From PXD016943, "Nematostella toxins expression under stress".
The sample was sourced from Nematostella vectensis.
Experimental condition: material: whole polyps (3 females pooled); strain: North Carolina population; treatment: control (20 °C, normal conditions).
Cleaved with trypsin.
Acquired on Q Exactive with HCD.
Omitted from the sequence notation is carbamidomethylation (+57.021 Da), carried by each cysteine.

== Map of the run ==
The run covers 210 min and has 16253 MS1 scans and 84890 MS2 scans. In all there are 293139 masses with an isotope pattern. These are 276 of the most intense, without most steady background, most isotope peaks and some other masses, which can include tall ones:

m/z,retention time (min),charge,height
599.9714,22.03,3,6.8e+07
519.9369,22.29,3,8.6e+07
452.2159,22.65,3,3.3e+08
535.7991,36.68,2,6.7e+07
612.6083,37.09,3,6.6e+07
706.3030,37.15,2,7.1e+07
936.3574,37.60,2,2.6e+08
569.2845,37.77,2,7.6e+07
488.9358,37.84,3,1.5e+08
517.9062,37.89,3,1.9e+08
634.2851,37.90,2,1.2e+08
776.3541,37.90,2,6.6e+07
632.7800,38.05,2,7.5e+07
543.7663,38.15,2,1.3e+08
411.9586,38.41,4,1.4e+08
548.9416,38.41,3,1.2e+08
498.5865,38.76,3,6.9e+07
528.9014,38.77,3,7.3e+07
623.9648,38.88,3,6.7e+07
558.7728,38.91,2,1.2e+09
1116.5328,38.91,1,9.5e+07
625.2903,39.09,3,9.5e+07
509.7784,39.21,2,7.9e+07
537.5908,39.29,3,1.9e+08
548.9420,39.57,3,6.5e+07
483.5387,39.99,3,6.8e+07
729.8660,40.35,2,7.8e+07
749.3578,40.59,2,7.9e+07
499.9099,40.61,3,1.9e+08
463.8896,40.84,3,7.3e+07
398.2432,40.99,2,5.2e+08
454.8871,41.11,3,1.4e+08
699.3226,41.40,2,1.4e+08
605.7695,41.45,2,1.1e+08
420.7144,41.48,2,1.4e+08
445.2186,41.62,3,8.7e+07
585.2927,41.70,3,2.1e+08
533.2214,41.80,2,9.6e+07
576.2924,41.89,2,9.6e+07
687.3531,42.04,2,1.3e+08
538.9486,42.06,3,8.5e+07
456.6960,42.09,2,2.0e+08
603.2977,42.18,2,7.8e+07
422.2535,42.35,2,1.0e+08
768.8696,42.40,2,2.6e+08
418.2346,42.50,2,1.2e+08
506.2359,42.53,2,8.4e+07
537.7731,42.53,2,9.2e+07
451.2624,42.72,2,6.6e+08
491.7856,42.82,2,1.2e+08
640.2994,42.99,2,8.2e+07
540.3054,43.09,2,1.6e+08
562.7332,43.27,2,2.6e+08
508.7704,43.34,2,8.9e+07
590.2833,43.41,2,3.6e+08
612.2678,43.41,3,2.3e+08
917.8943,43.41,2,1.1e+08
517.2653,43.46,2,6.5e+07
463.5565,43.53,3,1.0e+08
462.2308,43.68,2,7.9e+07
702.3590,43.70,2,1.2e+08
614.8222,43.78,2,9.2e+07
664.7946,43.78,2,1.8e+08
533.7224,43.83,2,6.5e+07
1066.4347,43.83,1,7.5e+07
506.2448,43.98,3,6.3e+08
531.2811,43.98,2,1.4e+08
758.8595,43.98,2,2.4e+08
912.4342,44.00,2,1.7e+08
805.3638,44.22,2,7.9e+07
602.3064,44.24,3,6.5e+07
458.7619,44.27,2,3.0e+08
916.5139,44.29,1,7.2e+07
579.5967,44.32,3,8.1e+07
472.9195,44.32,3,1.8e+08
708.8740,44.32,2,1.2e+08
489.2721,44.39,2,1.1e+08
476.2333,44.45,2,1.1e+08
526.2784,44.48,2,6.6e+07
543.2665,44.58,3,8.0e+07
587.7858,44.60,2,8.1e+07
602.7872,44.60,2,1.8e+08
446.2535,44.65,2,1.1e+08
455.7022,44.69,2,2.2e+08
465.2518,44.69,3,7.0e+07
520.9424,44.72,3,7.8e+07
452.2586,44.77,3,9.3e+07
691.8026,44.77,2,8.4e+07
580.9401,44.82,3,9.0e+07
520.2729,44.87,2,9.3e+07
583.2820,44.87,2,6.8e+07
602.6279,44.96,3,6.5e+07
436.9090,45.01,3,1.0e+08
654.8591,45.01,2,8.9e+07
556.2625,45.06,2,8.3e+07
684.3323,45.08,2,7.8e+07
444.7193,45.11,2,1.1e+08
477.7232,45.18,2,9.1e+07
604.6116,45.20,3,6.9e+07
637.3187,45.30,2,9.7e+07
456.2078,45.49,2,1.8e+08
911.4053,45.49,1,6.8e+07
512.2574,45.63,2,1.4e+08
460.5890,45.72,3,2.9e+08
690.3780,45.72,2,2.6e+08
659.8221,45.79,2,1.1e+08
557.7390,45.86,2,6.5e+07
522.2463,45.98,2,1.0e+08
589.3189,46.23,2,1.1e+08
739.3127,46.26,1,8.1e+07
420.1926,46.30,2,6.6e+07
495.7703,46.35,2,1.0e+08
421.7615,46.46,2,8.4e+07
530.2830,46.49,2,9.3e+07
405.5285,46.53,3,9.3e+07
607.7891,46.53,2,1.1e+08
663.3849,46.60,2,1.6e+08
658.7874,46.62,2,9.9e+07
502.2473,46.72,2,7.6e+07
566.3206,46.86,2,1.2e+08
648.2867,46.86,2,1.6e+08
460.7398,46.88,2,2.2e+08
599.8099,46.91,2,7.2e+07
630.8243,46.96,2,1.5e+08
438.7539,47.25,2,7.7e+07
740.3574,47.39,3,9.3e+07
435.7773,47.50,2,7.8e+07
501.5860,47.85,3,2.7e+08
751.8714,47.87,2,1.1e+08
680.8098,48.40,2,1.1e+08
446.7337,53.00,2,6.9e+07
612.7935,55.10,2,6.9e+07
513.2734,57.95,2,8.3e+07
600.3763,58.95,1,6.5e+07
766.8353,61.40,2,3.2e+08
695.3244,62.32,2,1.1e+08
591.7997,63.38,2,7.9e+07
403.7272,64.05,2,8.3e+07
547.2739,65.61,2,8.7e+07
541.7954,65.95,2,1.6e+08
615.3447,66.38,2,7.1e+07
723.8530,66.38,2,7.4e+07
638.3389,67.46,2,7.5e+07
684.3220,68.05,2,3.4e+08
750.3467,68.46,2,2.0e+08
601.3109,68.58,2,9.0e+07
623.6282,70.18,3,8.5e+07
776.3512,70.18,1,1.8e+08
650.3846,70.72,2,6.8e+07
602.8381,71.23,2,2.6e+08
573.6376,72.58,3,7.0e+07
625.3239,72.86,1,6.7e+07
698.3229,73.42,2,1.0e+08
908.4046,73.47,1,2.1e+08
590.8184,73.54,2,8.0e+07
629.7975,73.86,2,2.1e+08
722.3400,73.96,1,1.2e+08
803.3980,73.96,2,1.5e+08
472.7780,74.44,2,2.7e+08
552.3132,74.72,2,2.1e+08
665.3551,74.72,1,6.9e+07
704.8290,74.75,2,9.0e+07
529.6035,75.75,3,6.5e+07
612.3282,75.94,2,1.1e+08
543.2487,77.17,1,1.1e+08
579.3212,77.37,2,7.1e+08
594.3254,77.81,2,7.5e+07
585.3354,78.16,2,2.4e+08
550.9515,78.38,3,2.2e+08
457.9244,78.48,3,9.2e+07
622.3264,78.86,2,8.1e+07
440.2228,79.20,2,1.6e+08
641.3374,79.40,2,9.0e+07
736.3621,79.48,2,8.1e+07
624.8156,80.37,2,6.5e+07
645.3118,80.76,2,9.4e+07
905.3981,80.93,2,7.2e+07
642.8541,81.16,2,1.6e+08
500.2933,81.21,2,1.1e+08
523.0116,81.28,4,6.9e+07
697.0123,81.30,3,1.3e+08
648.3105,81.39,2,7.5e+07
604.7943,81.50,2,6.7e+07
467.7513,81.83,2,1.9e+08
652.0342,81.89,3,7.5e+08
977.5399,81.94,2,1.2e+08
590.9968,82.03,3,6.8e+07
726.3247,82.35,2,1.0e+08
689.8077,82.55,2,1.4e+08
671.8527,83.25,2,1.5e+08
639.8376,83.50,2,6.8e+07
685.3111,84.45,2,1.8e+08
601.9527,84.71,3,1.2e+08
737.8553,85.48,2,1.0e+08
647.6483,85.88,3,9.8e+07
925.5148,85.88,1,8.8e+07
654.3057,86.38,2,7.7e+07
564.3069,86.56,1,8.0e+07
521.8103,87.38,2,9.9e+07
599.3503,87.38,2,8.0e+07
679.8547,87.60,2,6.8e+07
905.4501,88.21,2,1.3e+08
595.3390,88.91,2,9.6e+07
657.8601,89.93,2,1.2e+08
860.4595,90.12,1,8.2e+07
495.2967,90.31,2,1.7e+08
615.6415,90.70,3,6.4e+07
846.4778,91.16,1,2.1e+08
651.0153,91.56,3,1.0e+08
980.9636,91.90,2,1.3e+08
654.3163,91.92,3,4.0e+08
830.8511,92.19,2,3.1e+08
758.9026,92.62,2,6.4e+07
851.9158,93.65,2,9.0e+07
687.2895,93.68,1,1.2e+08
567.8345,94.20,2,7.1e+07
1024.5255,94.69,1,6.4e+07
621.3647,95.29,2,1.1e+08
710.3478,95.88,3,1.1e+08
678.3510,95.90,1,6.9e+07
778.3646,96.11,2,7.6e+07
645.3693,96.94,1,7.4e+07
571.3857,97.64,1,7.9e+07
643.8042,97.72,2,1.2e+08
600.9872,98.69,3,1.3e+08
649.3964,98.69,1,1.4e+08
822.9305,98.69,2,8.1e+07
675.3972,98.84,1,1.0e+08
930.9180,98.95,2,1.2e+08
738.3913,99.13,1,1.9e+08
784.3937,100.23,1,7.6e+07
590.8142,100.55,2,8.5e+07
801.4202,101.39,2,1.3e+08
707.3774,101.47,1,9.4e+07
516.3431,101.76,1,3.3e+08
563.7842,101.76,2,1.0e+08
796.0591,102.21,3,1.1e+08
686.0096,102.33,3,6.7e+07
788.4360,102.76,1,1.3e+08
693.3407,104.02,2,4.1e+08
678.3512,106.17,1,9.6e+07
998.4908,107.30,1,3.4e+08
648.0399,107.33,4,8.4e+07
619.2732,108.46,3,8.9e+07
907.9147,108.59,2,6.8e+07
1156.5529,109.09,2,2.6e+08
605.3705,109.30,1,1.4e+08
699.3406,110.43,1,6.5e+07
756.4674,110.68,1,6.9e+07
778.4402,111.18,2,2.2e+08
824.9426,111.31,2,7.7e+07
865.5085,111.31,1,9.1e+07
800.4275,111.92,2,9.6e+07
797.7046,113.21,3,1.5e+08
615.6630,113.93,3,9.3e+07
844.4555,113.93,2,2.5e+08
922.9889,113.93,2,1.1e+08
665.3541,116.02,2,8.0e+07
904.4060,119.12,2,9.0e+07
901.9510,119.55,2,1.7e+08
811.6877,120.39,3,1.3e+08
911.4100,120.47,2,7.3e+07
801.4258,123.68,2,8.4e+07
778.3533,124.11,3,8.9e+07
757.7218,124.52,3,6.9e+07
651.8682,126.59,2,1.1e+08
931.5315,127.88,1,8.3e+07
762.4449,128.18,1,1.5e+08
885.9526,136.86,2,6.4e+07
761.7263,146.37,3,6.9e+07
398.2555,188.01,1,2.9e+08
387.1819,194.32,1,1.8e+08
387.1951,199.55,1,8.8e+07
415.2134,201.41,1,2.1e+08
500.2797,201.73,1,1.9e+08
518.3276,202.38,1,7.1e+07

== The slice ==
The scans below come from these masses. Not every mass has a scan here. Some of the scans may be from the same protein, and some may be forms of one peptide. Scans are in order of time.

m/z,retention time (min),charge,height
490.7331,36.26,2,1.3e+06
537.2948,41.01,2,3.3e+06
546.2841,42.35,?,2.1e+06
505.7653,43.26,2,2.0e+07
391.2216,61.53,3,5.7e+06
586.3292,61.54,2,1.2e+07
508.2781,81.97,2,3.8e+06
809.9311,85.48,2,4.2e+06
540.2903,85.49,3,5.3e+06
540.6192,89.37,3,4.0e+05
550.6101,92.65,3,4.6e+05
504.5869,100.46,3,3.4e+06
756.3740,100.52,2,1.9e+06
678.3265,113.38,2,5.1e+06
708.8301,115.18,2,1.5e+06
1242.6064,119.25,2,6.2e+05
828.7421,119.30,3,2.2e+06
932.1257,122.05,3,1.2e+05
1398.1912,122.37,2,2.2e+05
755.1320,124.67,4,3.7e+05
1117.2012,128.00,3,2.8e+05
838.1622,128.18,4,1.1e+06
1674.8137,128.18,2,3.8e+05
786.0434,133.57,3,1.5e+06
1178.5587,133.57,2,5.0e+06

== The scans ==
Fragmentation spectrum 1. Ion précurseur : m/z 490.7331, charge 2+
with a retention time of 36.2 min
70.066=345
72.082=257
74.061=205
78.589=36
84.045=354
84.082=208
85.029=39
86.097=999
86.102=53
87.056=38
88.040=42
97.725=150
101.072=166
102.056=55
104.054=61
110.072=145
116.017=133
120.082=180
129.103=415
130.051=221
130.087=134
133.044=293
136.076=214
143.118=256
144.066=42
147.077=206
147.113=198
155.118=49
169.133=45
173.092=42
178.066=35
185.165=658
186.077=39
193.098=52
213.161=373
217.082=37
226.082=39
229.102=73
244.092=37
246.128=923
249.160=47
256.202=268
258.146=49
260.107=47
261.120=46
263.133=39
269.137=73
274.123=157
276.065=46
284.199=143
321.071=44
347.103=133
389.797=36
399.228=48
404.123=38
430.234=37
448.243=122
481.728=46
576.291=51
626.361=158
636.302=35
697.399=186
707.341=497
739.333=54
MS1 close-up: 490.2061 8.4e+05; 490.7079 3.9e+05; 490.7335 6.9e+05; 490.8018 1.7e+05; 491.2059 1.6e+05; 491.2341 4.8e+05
Best match: CIMQTAEK [likely]
Fragment matches: 74.061 = imm. T | 84.045 = imm. E-H2O | 84.082 = imm. K-NH3 | 86.097 = imm. L/I | 101.072 = imm. Q | 102.056 = imm. E | 104.054 = imm. M | 129.103 = y1-H2O | 130.087 = y1-NH3 | 133.044 = a1 | 147.113 = y1 | 246.128 = a2 | 258.146 = y2-H2O | 274.123 = b2 | 430.234 = y4-H2O | 448.243 = y4 | 481.728 = precursor-H2O++ | 707.341 = y6

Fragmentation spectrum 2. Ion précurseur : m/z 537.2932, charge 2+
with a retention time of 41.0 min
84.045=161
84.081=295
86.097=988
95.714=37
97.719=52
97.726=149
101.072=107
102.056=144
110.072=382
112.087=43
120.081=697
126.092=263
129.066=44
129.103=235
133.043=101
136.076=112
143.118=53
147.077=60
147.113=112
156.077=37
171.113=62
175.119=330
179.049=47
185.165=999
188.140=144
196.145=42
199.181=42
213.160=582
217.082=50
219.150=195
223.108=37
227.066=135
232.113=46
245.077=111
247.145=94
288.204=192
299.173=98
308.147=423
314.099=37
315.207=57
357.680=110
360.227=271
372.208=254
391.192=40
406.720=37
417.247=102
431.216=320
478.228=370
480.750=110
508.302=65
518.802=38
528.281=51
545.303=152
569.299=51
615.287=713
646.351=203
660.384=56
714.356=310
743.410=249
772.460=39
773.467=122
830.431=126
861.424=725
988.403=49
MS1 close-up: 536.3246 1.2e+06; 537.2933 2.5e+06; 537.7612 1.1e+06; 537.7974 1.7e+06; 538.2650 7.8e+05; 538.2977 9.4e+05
Best match: LVFVHSSER [confident]
Fragment matches: 84.045 = imm. E-H2O | 86.097 = imm. L/I | 102.056 = imm. E | 110.072 = imm. H | 112.087 = imm. R-NH3 | 120.081 = imm. F | 175.119 = y1 | 185.165 = a2 | 213.160 = b2 | 217.082 = internal SE | 219.150 = internal VF-CO | 247.145 = internal VF | 308.147 = y5++ | 357.680 = y6++ | 360.227 = b3 | 391.192 = y3 | 431.216 = y7++ | 478.228 = y4 | 480.750 = y8++ | 528.281 = precursor-H2O++ | 615.287 = y5 | 714.356 = y6 | 861.424 = y7

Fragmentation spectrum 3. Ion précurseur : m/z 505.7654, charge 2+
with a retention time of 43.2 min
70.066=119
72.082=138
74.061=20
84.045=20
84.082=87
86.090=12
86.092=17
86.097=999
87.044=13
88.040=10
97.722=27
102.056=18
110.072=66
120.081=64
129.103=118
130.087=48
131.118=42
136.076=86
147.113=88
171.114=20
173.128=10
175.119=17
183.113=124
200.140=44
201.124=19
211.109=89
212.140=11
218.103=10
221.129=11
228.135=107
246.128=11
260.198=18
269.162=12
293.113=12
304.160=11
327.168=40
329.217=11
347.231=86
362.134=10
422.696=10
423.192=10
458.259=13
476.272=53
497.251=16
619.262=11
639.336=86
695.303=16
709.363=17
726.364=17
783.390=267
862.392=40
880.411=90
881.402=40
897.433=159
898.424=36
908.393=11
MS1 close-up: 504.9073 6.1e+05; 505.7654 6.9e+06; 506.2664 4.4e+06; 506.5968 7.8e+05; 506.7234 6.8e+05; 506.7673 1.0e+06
Best match: LNGSYESLK [confident]
Fragment matches: 84.045 = imm. E-H2O | 84.082 = imm. K-NH3 | 86.097 = imm. L/I | 102.056 = imm. E | 129.103 = y1-H2O | 130.087 = y1-NH3 | 136.076 = imm. Y | 147.113 = y1 | 173.128 = internal SL-CO | 183.113 = internal SL-H2O | 200.140 = a2 | 201.124 = internal SL | 211.109 = b2-NH3 | 228.135 = b2 | 260.198 = y2 | 293.113 = internal YE | 329.217 = y3-H2O | 347.231 = y3 | 458.259 = y4-H2O | 476.272 = y4 | 497.251 = precursor-NH3++ | 639.336 = y5 | 726.364 = y6 | 783.390 = y7 | 880.411 = y8-NH3 | 897.433 = y8

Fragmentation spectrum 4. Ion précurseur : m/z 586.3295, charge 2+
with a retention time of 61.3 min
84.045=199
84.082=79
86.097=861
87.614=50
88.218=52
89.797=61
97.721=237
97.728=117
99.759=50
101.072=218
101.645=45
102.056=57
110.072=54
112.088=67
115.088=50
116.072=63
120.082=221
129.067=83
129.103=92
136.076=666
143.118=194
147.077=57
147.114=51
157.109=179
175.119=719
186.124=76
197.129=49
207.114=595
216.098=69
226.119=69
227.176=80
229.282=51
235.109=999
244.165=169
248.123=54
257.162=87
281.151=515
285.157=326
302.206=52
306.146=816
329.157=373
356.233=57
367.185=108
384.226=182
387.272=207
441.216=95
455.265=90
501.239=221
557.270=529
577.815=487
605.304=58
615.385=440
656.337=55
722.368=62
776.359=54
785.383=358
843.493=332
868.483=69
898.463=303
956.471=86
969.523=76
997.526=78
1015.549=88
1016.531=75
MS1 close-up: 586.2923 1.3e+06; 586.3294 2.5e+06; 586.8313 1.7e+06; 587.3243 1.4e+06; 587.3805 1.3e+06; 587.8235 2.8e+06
Best match: RGDLDVELVR [confident]
Fragment matches: 84.045 = imm. E-H2O | 86.097 = imm. L/I | 102.056 = imm. E | 112.088 = imm. R-NH3 | 157.109 = y1-H2O | 175.119 = y1 | 257.162 = y2-NH3 | 329.157 = b3 | 387.272 = y3 | 441.216 = b8-NH3++ | 557.270 = b5 | 577.815 = precursor-NH3++ | 615.385 = y5 | 656.337 = b6 | 785.383 = b7 | 843.493 = y7 | 898.463 = b8 | 997.526 = b9 | 1015.549 = y9

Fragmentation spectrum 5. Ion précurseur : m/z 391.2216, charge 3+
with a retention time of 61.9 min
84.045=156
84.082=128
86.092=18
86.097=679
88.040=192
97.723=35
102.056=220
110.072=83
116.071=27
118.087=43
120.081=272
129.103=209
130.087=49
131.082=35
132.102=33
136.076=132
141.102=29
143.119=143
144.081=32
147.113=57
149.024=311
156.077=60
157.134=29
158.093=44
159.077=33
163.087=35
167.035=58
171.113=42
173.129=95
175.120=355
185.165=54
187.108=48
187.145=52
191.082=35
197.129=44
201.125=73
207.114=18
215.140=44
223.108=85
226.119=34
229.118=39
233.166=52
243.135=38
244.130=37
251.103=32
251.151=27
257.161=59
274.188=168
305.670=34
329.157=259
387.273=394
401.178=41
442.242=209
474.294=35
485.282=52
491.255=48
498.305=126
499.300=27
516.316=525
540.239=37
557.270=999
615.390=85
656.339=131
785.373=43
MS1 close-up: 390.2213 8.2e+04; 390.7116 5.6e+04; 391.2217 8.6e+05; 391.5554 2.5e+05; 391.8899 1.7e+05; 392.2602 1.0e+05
The same neutral mass as scan 4, at another charge. Shared peaks include scan 4's b3, b5, b6, y1, y3 and y5.
Best match: RGDLDVELVR [confident]
Fragment matches: 84.045 = imm. E-H2O | 86.097 = imm. L/I | 88.040 = imm. D | 102.056 = imm. E | 156.077 = b3-H2O++ | 158.093 = y1-NH3 | 175.120 = y1 | 201.125 = internal DL-CO | 215.140 = internal EL-CO | 229.118 = internal DL | 243.135 = internal EL | 257.161 = y2-NH3 | 274.188 = y2 | 329.157 = b3 | 387.273 = y3 | 442.242 = b4 | 498.305 = y4-H2O | 516.316 = y4 | 540.239 = b5-NH3 | 557.270 = b5 | 615.390 = y5 | 656.339 = b6

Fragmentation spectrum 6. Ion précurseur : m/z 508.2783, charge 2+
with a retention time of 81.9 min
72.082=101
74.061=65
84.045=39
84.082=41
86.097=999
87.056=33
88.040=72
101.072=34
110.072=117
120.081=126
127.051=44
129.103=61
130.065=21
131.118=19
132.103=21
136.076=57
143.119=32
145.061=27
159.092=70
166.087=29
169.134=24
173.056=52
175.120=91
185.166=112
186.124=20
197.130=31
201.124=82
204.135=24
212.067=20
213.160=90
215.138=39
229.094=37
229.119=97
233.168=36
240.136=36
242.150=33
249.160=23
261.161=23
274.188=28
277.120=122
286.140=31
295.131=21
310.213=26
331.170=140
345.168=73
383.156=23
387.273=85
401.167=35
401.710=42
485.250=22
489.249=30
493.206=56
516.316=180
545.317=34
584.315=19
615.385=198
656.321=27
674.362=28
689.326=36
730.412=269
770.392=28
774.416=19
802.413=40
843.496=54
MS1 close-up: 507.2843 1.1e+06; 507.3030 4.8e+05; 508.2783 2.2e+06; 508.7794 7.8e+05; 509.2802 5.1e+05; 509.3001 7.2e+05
Relative to scan 5, this peptide measures about 156.10 Da lighter. Shared peaks include scan 5's y1, y2, y3, y4 and y5. Moved by the same mass: that scan's b3 to 173.056 (b2 here), b4 to 286.140 (b3 here), b5 to 401.167 (b4 here).
Best match: GDLDVELVR [confident]
Fragment matches: 72.082 = imm. V | 84.045 = imm. E-H2O | 86.097 = imm. L/I | 88.040 = imm. D | 145.061 = a2 | 173.056 = b2 | 175.120 = y1 | 185.166 = internal LV-CO | 201.124 = internal DL-CO | 213.160 = internal LV | 229.119 = internal DL | 274.188 = y2 | 286.140 = b3 | 383.156 = b4-H2O | 387.273 = y3 | 401.167 = b4 | 516.316 = y4 | 615.385 = y5 | 730.412 = y6 | 843.496 = y7

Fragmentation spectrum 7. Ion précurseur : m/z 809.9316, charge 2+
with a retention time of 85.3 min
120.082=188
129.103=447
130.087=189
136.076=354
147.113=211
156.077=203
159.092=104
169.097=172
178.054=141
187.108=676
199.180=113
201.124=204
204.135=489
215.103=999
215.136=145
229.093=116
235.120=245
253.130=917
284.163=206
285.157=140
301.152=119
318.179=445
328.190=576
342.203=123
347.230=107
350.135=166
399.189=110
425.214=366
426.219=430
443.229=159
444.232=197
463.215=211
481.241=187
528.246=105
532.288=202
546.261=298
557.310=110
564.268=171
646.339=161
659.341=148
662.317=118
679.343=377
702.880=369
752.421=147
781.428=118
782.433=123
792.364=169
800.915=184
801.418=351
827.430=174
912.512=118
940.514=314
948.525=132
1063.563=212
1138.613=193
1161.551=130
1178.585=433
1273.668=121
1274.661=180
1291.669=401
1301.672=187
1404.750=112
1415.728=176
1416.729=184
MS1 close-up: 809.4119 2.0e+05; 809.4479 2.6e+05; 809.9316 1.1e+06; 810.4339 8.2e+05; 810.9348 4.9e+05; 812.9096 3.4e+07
Best match: DVIIDDRLPTYNGK [confident]
Fragment matches: 129.103 = y1-H2O | 130.087 = y1-NH3 | 136.076 = imm. Y | 147.113 = y1 | 187.108 = a2 | 204.135 = y2 | 215.103 = b2 | 301.152 = y3-NH3 | 318.179 = y3 | 328.190 = b3 | 342.203 = internal IID | 481.241 = y4 | 532.288 = y9++ | 646.339 = y11++ | 662.317 = y6-NH3 | 679.343 = y6 | 702.880 = y12++ | 752.421 = y13++ | 800.915 = precursor-H2O++ | 801.418 = precursor-NH3++ | 827.430 = b7 | 912.512 = a8 | 940.514 = b8 | 948.525 = y8 | 1063.563 = y9 | 1138.613 = b10 | 1161.551 = y10-NH3 | 1178.585 = y10 | 1273.668 = y11-H2O | 1274.661 = y11-H2O M+1 | 1291.669 = y11 | 1301.672 = b11 | 1404.750 = y12 | 1415.728 = b12 | 1416.729 = b12 M+1

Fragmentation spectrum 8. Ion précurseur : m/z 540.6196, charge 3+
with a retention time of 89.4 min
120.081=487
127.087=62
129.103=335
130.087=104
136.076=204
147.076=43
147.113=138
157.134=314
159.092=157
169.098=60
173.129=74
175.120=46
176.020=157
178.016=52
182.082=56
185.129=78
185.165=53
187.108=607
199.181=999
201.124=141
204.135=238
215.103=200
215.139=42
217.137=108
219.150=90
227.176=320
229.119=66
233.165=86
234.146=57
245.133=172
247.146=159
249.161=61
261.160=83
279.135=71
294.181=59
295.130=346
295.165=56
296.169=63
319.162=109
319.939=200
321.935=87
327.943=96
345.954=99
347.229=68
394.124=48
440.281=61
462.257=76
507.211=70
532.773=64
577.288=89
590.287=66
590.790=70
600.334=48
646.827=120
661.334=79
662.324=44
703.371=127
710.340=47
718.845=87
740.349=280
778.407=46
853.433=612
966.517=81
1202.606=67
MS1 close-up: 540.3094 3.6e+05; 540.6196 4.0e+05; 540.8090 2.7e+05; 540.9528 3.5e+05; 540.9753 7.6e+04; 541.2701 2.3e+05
Compared with scan 7, the neutral mass is about 0.99 Da heavier. The peaks in common include that scan's b2, y1 and y2. Moved by the same mass, divided by the ion's charge: that scan's y3 to 319.162, y9++ to 532.773, y11++ to 646.827, y12++ to 703.371.
Best match: DVIIDDRLPTYN(deam)GK [confident]
Fragment matches: 129.103 = y1-H2O | 130.087 = y1-NH3 | 136.076 = imm. Y | 147.113 = y1 | 187.108 = a2 | 204.135 = y2 | 215.103 = b2 | 319.162 = y3 | 532.773 = y9++ | 590.287 = y10++ | 590.790 = y10++ M+1 | 646.827 = y11++ | 703.371 = y12++

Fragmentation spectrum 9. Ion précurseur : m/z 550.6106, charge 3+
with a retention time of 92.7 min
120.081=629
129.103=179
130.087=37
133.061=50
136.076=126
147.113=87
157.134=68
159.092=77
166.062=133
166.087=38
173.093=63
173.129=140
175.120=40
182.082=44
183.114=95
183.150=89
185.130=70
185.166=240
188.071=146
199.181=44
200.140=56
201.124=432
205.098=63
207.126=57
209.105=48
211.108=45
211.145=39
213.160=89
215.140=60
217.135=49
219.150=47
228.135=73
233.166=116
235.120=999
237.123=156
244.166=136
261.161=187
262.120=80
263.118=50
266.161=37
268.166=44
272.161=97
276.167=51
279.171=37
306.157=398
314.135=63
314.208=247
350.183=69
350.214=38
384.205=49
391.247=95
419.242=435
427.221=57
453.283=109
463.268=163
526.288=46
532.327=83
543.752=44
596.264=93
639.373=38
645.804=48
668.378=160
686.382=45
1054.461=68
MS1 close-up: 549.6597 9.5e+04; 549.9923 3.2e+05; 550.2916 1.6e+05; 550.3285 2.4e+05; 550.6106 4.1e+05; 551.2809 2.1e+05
Against scan 2, the neutral mass is about 576.24 Da heavier. Shared peaks include scan 2's b2. Moved by the same mass, divided by the ion's charge: that scan's y4 to 1054.461 (y8 here), y5++ to 596.264 (y9++ here), y6++ to 645.804 (y10++ here).
Best match: LVFVHSSERNEFW [likely]
Fragment matches: 120.081 = imm. F | 159.092 = imm. W | 185.166 = a2 | 205.098 = y1 | 213.160 = b2 | 596.264 = y9++ | 645.804 = y10++ | 1054.461 = y8

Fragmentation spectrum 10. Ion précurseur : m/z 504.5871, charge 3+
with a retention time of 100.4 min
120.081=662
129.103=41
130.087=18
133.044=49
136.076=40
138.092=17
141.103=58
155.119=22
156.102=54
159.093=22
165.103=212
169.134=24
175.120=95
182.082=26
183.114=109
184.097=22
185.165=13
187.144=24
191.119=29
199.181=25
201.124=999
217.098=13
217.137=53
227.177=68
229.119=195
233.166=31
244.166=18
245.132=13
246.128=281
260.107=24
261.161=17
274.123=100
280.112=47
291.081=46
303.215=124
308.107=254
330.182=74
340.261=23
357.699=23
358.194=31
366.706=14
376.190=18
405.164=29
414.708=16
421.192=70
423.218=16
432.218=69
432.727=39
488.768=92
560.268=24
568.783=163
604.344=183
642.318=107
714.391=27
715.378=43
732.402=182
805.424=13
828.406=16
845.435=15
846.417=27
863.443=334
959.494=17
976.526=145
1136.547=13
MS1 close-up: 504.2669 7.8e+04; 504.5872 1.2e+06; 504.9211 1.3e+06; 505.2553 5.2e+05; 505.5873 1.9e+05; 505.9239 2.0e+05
Best match: DLFCIMQTAEKR [confident]
Fragment matches: 120.081 = imm. F | 133.044 = imm. C(cam) | 175.120 = y1 | 201.124 = a2 | 217.137 = internal IM-CO | 229.119 = b2 | 233.166 = internal LF-CO | 245.132 = internal IM | 246.128 = internal CI-CO | 260.107 = internal MQ | 261.161 = internal LF | 274.123 = internal CI | 280.112 = internal FC-CO | 303.215 = y2 | 308.107 = internal FC | 357.699 = y6-H2O++ | 358.194 = y6-NH3++ | 366.706 = y6++ | 376.190 = b3 | 405.164 = internal CIM | 421.192 = internal LFC | 423.218 = y7-H2O++ | 488.768 = y8++ | 560.268 = y9-NH3++ | 568.783 = y9++ | 604.344 = y5 | 642.318 = y10++ | 714.391 = y6-H2O | 715.378 = y6-NH3 | 732.402 = y6 | 845.435 = y7-H2O | 846.417 = y7-NH3 | 863.443 = y7 | 959.494 = y8-NH3 | 976.526 = y8

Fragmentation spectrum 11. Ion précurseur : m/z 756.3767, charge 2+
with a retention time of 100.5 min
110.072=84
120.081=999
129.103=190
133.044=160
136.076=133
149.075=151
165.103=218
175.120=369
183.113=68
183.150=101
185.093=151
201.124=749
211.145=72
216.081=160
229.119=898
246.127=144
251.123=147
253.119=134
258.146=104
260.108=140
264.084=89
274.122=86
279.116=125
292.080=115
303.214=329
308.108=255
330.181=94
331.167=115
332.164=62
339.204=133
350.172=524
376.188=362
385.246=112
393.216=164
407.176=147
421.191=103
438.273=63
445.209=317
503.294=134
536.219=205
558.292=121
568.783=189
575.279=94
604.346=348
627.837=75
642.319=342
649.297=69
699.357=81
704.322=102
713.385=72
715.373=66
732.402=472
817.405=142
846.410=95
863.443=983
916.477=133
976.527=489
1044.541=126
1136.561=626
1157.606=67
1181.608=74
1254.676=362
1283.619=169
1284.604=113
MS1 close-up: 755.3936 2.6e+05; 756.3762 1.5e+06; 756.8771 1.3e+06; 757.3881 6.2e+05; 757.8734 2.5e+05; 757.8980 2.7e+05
The same neutral mass as scan 10, at another charge and at about the same time. The peaks in common include that scan's y1, y2, y5, y6, y7, y8, y9++ and y10++.
Best match: DLFCIMQTAEKR [confident]
Fragment matches: 120.081 = imm. F | 133.044 = imm. C(cam) | 175.120 = y1 | 201.124 = a2 | 229.119 = b2 | 246.127 = internal CI-CO | 258.146 = internal EK | 260.108 = internal MQ | 274.122 = internal CI | 303.214 = y2 | 308.108 = internal FC | 376.188 = b3 | 421.191 = internal LFC | 503.294 = y4 | 536.219 = b4 | 568.783 = y9++ | 604.346 = y5 | 642.319 = y10++ | 649.297 = b5 | 715.373 = y6-NH3 | 732.402 = y6 | 846.410 = y7-NH3 | 863.443 = y7 | 976.527 = y8 | 1136.561 = y9 | 1283.619 = y10

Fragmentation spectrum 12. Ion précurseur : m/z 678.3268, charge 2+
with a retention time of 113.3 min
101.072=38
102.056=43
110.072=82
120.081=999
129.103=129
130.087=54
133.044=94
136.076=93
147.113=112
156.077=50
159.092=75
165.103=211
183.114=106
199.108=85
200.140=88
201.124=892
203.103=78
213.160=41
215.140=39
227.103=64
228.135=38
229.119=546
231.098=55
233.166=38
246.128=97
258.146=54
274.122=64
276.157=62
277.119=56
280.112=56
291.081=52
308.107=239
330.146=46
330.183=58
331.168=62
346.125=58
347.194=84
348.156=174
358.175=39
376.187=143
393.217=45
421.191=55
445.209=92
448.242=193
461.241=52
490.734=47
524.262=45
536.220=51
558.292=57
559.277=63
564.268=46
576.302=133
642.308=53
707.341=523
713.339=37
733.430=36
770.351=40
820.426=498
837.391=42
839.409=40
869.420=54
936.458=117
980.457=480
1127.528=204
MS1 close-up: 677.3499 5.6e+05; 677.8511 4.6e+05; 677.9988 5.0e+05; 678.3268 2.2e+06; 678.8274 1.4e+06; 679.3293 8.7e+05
Relative to scan 11, the neutral mass is about 156.10 Da lighter. Shared peaks include scan 11's b2, b3 and b4. Moved by the same mass: scan 11's y2 to 147.113 (y1 here), y4 to 347.194 (y3 here), y5 to 448.242 (y4 here), y6 to 576.302 (y5 here), y7 to 707.341 (y6 here).
Best match: DLFCIMQTAEK [confident]
Fragment matches: 101.072 = imm. Q | 102.056 = imm. E | 120.081 = imm. F | 129.103 = y1-H2O | 130.087 = y1-NH3 | 133.044 = imm. C(cam) | 147.113 = y1 | 201.124 = a2 | 229.119 = b2 | 246.128 = internal CI-CO | 258.146 = y2-H2O | 274.122 = internal CI | 276.157 = y2 | 280.112 = internal FC-CO | 308.107 = internal FC | 347.194 = y3 | 358.175 = b3-H2O | 376.187 = b3 | 421.191 = internal LFC | 448.242 = y4 | 490.734 = y8++ | 536.220 = b4 | 558.292 = y5-H2O | 559.277 = y5-NH3 | 564.268 = y9++ | 576.302 = y5 | 707.341 = y6 | 820.426 = y7 | 980.457 = y8 | 1127.528 = y9

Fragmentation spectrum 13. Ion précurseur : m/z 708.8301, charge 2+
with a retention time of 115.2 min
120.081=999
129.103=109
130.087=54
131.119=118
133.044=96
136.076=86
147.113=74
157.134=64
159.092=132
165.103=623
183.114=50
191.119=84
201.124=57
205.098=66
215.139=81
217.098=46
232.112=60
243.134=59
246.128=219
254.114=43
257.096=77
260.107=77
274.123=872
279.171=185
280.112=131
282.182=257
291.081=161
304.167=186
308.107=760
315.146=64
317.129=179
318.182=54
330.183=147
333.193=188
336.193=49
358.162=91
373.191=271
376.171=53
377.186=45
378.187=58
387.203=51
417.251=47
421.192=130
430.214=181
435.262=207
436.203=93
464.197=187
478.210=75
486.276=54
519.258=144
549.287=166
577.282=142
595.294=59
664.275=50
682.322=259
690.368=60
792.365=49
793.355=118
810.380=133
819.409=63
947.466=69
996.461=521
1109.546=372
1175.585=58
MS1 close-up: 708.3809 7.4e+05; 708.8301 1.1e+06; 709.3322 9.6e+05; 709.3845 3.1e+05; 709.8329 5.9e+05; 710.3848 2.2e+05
Best match: FCIWQYGEWK [confident]
Fragment matches: 120.081 = imm. F | 129.103 = y1-H2O | 130.087 = y1-NH3 | 133.044 = imm. C(cam) | 136.076 = imm. Y | 147.113 = y1 | 159.092 = imm. W | 246.128 = internal CI-CO | 274.123 = internal CI | 280.112 = a2 | 308.107 = b2 | 315.146 = internal WQ | 333.193 = y2 | 421.192 = b3 | 478.210 = internal WQY | 519.258 = y4 | 682.322 = y5 | 792.365 = y6-H2O | 793.355 = y6-NH3 | 810.380 = y6 | 996.461 = y7 | 1109.546 = y8

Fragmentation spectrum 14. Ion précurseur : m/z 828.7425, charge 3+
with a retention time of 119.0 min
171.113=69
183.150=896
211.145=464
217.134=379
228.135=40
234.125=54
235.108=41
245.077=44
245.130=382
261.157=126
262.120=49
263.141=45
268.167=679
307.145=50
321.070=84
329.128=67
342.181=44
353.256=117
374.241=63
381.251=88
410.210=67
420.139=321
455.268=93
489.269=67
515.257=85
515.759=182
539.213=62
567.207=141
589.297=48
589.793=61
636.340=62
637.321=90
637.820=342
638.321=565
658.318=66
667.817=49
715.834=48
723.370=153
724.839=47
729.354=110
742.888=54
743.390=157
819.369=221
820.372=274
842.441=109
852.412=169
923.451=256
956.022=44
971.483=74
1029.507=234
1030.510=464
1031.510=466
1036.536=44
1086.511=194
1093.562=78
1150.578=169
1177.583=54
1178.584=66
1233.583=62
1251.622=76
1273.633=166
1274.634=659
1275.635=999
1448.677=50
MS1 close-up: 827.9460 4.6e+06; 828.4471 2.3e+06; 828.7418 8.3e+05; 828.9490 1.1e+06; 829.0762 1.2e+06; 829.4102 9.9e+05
Best match: KGGQTGEALEDFTGGLAESFDLNK [confident]
Fragment matches: 261.157 = y2 | 374.241 = y3 | 489.269 = y4 | 636.340 = y5 | 658.318 = b7 | 667.817 = b13++ | 715.834 = b15-H2O++ | 723.370 = y6 | 724.839 = b15++ | 729.354 = b8 | 842.441 = b9 | 852.412 = y7 | 923.451 = y8 | 971.483 = b10 | 1036.536 = y9 | 1086.511 = b11 | 1093.562 = y10 | 1150.578 = y11 | 1233.583 = b12 | 1251.622 = y12 | 1448.677 = b15

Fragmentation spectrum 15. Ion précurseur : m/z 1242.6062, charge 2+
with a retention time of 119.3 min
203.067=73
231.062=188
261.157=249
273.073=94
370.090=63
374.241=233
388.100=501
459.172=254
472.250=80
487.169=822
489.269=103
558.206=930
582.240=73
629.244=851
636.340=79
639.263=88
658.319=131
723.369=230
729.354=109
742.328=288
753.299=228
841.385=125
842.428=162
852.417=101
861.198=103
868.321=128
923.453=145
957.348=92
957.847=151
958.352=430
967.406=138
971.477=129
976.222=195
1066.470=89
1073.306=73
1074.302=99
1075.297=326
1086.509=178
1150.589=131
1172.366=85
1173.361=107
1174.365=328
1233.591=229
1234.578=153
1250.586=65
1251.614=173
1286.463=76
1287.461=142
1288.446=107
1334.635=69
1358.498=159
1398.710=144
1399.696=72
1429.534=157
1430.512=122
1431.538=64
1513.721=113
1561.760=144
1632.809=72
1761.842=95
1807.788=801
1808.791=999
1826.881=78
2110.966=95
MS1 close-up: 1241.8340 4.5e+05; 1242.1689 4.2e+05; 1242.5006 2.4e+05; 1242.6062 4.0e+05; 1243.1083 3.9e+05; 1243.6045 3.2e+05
The same neutral mass as scan 14, in a different charge state and at about the same time. Shared peaks include scan 14's y3, y4, y5, y6, y7, y8, y11 and y12.
Best match: KGGQTGEALEDFTGGLAESFDLNK [confident]
Fragment matches: 261.157 = y2 | 374.241 = y3 | 472.250 = b5 | 489.269 = y4 | 636.340 = y5 | 658.319 = b7 | 723.369 = y6 | 729.354 = b8 | 842.428 = b9 | 852.417 = y7 | 923.453 = y8 | 971.477 = b10 | 1086.509 = b11 | 1150.589 = y11 | 1233.591 = b12 | 1234.578 = y12-NH3 | 1251.614 = y12 | 1334.635 = b13 | 1398.710 = y13 | 1513.721 = y14 | 1561.760 = b16 | 1632.809 = b17 | 1761.842 = b18 | 1826.881 = y17 | 2110.966 = b21

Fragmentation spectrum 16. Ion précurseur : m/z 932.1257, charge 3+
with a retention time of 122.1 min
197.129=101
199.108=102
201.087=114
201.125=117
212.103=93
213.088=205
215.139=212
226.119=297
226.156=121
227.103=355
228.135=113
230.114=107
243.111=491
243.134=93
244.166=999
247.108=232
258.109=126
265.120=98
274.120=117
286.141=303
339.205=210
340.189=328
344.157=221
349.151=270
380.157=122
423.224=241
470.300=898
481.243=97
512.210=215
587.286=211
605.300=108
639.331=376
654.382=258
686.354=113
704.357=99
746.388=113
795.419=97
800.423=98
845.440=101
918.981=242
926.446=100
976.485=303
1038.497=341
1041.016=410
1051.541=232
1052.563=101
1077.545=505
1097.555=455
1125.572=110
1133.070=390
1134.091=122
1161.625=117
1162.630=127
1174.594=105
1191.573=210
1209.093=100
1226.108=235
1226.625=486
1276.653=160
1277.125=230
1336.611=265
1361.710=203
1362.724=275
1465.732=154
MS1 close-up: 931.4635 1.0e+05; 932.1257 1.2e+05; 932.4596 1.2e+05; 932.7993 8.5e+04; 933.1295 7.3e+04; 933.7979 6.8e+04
Best match: GGQTGEALEDFTGGLAESFDLNKNVPK [probable]
Fragment matches: 226.156 = y2-H2O | 228.135 = internal GGL | 243.111 = b3 | 244.166 = y2 | 258.109 = internal GEA | 344.157 = b4 | 512.210 = b6-H2O | 845.440 = y16++ | 918.981 = y17++ | 926.446 = precursor-NH3+++ | 976.485 = y18++ | 1041.016 = y19++ | 1097.555 = y20++ | 1133.070 = y21++ | 1161.625 = y10 | 1162.630 = y10 M+1 | 1226.108 = y23++ | 1361.710 = y12 | 1362.724 = y12 M+1

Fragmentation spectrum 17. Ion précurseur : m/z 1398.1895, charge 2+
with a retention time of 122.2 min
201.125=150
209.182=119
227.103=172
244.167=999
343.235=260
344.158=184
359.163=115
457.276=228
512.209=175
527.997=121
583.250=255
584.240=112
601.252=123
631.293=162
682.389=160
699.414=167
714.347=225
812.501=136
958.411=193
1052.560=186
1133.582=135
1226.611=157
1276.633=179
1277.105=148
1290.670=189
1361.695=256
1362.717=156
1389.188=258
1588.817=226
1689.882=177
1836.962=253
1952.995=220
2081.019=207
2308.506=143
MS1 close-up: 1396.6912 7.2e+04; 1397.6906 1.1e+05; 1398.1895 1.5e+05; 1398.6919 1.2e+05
Best match: GGQTGEALEDFTGGLAESFDLNKNVPK selected as M+1 [confident]
Fragment matches: 244.167 = y2 | 343.235 = y3 | 344.158 = b4 | 457.276 = y4 | 512.209 = b6-H2O | 583.250 = b7-H2O | 584.240 = b7-NH3 | 601.252 = b7 | 682.389 = y6-NH3 | 699.414 = y6 | 714.347 = b8 | 812.501 = y7 | 958.411 = b10 | 1276.633 = y24++ | 1290.670 = y11 | 1361.695 = y12 | 1389.188 = precursor-NH3++ | 1588.817 = y15 | 1689.882 = y16 | 1836.962 = y17 | 2081.019 = y19

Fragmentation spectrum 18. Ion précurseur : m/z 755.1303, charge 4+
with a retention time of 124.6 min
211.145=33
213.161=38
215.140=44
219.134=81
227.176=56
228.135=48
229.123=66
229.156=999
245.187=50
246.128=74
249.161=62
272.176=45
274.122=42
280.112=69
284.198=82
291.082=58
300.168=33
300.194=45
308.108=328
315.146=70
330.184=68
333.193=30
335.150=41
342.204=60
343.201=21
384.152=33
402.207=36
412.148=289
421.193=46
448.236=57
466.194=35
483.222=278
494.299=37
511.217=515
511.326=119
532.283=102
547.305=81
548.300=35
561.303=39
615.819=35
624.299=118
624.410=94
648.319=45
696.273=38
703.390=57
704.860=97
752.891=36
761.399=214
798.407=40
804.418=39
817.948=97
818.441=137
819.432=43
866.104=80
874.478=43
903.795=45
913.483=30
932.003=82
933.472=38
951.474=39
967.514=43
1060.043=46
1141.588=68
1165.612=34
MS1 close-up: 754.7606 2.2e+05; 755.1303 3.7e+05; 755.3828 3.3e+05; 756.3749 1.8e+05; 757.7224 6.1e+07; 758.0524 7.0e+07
Best match: FCIWQYGEWKDVIIDDRLPTYNGK selected as M+1 [possible]
Fragment matches: 280.112 = a2 | 300.168 = y3-H2O | 308.108 = b2 | 421.193 = b3 | 532.283 = y9++ | 761.399 = y19+++ | 866.104 = y21+++ | 903.795 = y22+++ | 1060.043 = y18++ | 1141.588 = y19++

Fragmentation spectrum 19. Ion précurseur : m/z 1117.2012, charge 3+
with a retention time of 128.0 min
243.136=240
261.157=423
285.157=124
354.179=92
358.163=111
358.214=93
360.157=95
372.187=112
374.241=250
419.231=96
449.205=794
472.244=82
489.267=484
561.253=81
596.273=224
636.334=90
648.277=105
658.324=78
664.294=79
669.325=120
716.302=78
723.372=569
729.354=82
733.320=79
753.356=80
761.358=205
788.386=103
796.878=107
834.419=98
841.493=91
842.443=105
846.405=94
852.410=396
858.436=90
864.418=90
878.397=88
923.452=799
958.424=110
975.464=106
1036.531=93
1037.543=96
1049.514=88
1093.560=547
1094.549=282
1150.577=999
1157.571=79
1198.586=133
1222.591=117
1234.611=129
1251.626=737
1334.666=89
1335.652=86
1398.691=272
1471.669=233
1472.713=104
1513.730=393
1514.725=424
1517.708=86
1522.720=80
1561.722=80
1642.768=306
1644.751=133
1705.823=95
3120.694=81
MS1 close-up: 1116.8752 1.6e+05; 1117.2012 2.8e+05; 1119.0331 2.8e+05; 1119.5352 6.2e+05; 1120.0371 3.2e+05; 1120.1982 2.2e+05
Best match: LNGSYESLKGGQTGEALEDFTGGLAESFDLNK selected as M+2 [probable]
Fragment matches: 243.136 = internal LE | 261.157 = y2 | 285.157 = b3 | 354.179 = b4-H2O | 358.163 = internal LED | 372.187 = b4 | 374.241 = y3 | 472.244 = y4-NH3 | 489.267 = y4 | 636.334 = y5 | 664.294 = b6 | 723.372 = y6 | 733.320 = b7-H2O | 761.358 = b15++ | 796.878 = b16++ | 846.405 = b8-H2O | 852.410 = y7 | 864.418 = b8 | 923.452 = y8 | 975.464 = b19++ | 1036.531 = y9 | 1037.543 = y9 M+1 | 1049.514 = b10 | 1093.560 = y10 | 1150.577 = y11 | 1234.611 = b12 | 1251.626 = y12 | 1335.652 = b13 | 1398.691 = y13 | 1513.730 = y14 | 1514.725 = y14 M+1 | 1642.768 = y15 | 1705.823 = b17

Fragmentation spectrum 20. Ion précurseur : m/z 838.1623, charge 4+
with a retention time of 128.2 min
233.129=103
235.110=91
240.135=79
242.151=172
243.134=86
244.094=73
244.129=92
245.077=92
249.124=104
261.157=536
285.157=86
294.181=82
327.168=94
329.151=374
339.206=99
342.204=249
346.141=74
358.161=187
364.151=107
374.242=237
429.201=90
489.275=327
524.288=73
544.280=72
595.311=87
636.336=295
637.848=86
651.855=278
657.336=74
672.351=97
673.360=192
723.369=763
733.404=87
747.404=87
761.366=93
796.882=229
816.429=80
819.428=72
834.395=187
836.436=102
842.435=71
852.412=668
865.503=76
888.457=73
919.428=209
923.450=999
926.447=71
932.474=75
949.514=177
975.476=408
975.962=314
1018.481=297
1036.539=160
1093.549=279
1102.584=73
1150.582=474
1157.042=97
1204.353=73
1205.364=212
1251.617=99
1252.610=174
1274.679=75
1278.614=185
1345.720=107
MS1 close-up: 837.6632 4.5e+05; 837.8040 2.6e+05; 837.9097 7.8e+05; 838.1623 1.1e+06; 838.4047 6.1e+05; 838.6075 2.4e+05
Best match: LNGSYESLKGGQTGEALEDFTGGLAESFDLNK selected as M+2 [probable]
Fragment matches: 235.110 = internal SF | 242.151 = internal GLA | 243.134 = internal LE | 244.129 = y2-NH3 | 245.077 = internal ED | 249.124 = internal FT | 261.157 = y2 | 285.157 = b3 | 346.141 = internal DFT-H2O | 358.161 = internal LED | 364.151 = internal DFT | 374.242 = y3 | 429.201 = internal ALED | 489.275 = y4 | 636.336 = y5 | 723.369 = y6 | 761.366 = b15++ | 796.882 = b16++ | 834.395 = y7-H2O | 852.412 = y7 | 923.450 = y8 | 975.476 = b19++ | 1036.539 = y9 | 1093.549 = y10 | 1150.582 = y11 | 1251.617 = y12 | 1252.610 = y12 M+1

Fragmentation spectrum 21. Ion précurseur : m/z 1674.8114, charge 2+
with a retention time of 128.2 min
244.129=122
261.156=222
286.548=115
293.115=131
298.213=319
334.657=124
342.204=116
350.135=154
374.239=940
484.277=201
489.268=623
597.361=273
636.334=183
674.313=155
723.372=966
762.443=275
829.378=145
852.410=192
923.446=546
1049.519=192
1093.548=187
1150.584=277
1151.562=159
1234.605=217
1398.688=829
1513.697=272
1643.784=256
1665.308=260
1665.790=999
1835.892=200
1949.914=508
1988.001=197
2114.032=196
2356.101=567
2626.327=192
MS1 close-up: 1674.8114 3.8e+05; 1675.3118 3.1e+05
Best match: LNGSYESLKGGQTGEALEDFTGGLAESFDLNK selected as M+1 [probable]
Fragment matches: 244.129 = y2-NH3 | 261.156 = y2 | 293.115 = internal YE | 350.135 = internal SFD | 374.239 = y3 | 489.268 = y4 | 636.334 = y5 | 723.372 = y6 | 852.410 = y7 | 923.446 = y8 | 1049.519 = b10 | 1093.548 = y10 | 1150.584 = y11 | 1234.605 = b12 | 1398.688 = y13 | 1513.697 = y14 | 1665.308 = precursor-H2O++ | 1665.790 = precursor-NH3++ | 1949.914 = b19 | 2356.101 = y23

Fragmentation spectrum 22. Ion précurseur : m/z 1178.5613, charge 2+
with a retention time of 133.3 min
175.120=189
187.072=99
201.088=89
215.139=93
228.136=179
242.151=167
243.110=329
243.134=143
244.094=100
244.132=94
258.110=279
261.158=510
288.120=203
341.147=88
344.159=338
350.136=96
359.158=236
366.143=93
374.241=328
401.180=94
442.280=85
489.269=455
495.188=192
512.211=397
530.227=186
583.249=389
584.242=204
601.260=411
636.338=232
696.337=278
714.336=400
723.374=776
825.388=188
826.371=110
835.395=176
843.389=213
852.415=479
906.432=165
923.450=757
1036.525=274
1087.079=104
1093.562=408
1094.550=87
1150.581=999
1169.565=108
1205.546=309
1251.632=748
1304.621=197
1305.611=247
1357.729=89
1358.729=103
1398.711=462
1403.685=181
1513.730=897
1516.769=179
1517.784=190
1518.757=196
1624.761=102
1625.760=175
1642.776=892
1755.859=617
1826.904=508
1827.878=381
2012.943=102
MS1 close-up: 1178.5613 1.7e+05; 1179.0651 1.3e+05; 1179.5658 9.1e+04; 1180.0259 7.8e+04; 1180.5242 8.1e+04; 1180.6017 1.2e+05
Compared with scan 15, this peptide measures about 128.09 Da lighter. Recurring here: scan 15's y6, y7, y8, y11, y12, y13, y14 and y17. Shifted by that mass: scan 15's b5 to 344.159 (b4 here), b7 to 530.227 (b6 here), b8 to 601.260 (b7 here), b9 to 714.336 (b8 here), b10 to 843.389 (b9 here).
Best match: GGQTGEALEDFTGGLAESFDLNK [confident]
Fragment matches: 187.072 = internal GE | 201.088 = internal EA | 215.139 = internal LE-CO | 228.136 = internal LN | 242.151 = internal GLA | 243.110 = b3 | 243.134 = internal LE | 244.132 = y2-NH3 | 258.110 = internal GEA | 261.158 = y2 | 288.120 = internal TGE | 344.159 = b4 | 350.136 = internal SFD | 359.158 = internal TGEA | 374.241 = y3 | 401.180 = b5 | 489.269 = y4 | 512.211 = b6-H2O | 530.227 = b6 | 583.249 = b7-H2O | 584.242 = b7-NH3 | 601.260 = b7 | 636.338 = y5 | 696.337 = b8-H2O | 714.336 = b8 | 723.374 = y6 | 825.388 = b9-H2O | 826.371 = b9-NH3 | 835.395 = y7-NH3 | 843.389 = b9 | 852.415 = y7 | 906.432 = y8-NH3 | 923.450 = y8 | 1036.525 = y9 | 1093.562 = y10 | 1150.581 = y11 | 1169.565 = precursor-H2O++ | 1251.632 = y12 | 1398.711 = y13 | 1513.730 = y14 | 1624.761 = y15-H2O | 1625.760 = y15-NH3 | 1642.776 = y15 | 1755.859 = y16 | 1826.904 = y17 | 2012.943 = y19

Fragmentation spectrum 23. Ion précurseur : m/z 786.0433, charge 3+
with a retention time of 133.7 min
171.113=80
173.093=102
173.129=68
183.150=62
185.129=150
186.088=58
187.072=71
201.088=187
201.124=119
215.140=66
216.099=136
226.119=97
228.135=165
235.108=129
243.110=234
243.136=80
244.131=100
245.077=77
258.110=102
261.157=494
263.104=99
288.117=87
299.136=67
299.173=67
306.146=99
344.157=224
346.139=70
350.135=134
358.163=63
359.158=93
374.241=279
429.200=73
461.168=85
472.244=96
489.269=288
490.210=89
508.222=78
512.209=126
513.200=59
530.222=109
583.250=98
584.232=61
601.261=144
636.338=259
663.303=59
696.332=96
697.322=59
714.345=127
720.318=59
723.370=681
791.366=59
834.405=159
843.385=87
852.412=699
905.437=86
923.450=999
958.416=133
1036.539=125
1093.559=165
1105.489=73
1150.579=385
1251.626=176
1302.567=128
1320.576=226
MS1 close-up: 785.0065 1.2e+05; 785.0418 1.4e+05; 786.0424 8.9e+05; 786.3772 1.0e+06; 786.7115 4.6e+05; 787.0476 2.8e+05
Same neutral mass as scan 22, in a different charge state and at about the same time. Shared peaks include that scan's y5, y6, y7, y8, y9, y10, y11 and y12.
Best match: GGQTGEALEDFTGGLAESFDLNK [confident]
Fragment matches: 171.113 = internal GL | 173.093 = internal EA-CO | 185.129 = internal AL | 186.088 = internal GQ | 187.072 = internal GE | 201.088 = internal EA | 215.140 = internal LE-CO | 216.099 = internal TGG | 228.135 = internal LN | 235.108 = internal SF | 243.110 = b3 | 243.136 = internal LE | 244.131 = y2-NH3 | 245.077 = internal ED | 258.110 = internal GEA | 261.157 = y2 | 263.104 = internal DF | 299.173 = internal GGLA | 306.146 = internal FTG | 344.157 = b4 | 350.135 = internal SFD | 358.163 = internal LED | 359.158 = internal TGEA | 374.241 = y3 | 429.200 = internal ALED | 472.244 = y4-NH3 | 489.269 = y4 | 512.209 = b6-H2O | 513.200 = b6-NH3 | 530.222 = b6 | 583.250 = b7-H2O | 584.232 = b7-NH3 | 601.261 = b7 | 636.338 = y5 | 696.332 = b8-H2O | 697.322 = b8-NH3 | 714.345 = b8 | 723.370 = y6 | 834.405 = y7-H2O | 843.385 = b9 | 852.412 = y7 | 905.437 = y8-H2O | 923.450 = y8 | 958.416 = b10 | 1036.539 = y9 | 1093.559 = y10 | 1105.489 = b11 | 1150.579 = y11 | 1251.626 = y12 | 1302.567 = b14-H2O | 1320.576 = b14

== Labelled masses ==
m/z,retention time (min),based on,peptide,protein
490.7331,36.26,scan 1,CIMQTAEK (uncertain),"Uncharacterized protein (A7S7W7), if the peptide is right"
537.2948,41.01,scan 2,LVFVHSSER,Uncharacterized protein (A7S7W7)
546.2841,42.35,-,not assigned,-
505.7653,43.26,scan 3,LNGSYESLK,Uncharacterized protein (A7S7W7)
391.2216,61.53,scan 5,RGDLDVELVR,Uncharacterized protein (A7S7W7)
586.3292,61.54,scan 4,RGDLDVELVR,Uncharacterized protein (A7S7W7)
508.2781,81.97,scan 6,GDLDVELVR,Uncharacterized protein (A7S7W7)
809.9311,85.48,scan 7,DVIIDDRLPTYNGK,Uncharacterized protein (A7S7W7)
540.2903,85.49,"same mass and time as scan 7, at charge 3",DVIIDDRLPTYNGK,Uncharacterized protein (A7S7W7)
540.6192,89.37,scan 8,DVIIDDRLPTYN(deam)GK,Uncharacterized protein (A7S7W7)
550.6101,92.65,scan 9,LVFVHSSERNEFW (uncertain),"Uncharacterized protein (A7S7W7), if the peptide is right"
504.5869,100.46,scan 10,DLFCIMQTAEKR,Uncharacterized protein (A7S7W7)
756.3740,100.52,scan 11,DLFCIMQTAEKR,Uncharacterized protein (A7S7W7)
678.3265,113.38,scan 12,DLFCIMQTAEK,Uncharacterized protein (A7S7W7)
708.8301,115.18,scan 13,FCIWQYGEWK,Uncharacterized protein (A7S7W7)
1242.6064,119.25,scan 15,KGGQTGEALEDFTGGLAESFDLNK,Uncharacterized protein (A7S7W7)
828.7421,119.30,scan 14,KGGQTGEALEDFTGGLAESFDLNK,Uncharacterized protein (A7S7W7)
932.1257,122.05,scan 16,GGQTGEALEDFTGGLAESFDLNKNVPK,Uncharacterized protein (A7S7W7)
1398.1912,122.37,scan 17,GGQTGEALEDFTGGLAESFDLNKNVPK selected as M+1,Uncharacterized protein (A7S7W7)
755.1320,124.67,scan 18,FCIWQYGEWKDVIIDDRLPTYNGK selected as M+1 (uncertain),"Uncharacterized protein (A7S7W7), if the peptide is right"
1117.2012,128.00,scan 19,LNGSYESLKGGQTGEALEDFTGGLAESFDLNK selected as M+2,Uncharacterized protein (A7S7W7)
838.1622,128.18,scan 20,LNGSYESLKGGQTGEALEDFTGGLAESFDLNK selected as M+2,Uncharacterized protein (A7S7W7)
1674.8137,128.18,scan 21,LNGSYESLKGGQTGEALEDFTGGLAESFDLNK selected as M+1,Uncharacterized protein (A7S7W7)
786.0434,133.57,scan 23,GGQTGEALEDFTGGLAESFDLNK,Uncharacterized protein (A7S7W7)
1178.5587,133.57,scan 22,GGQTGEALEDFTGGLAESFDLNK,Uncharacterized protein (A7S7W7)

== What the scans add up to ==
- Scans 2, 3, 4, 5, 6, 7, 8, 10, 11, 12, 13, 14, 15, 16, 17, 19, 20, 21, 22 and 23: 12 peptides of Uncharacterized protein (NEMVEDRAFT_v1g243450, A7S7W7). These scans cover residues 113-145, 160-207 and 250-259 of its 678 residues. Scans 1, 9 and 18 may belong here too.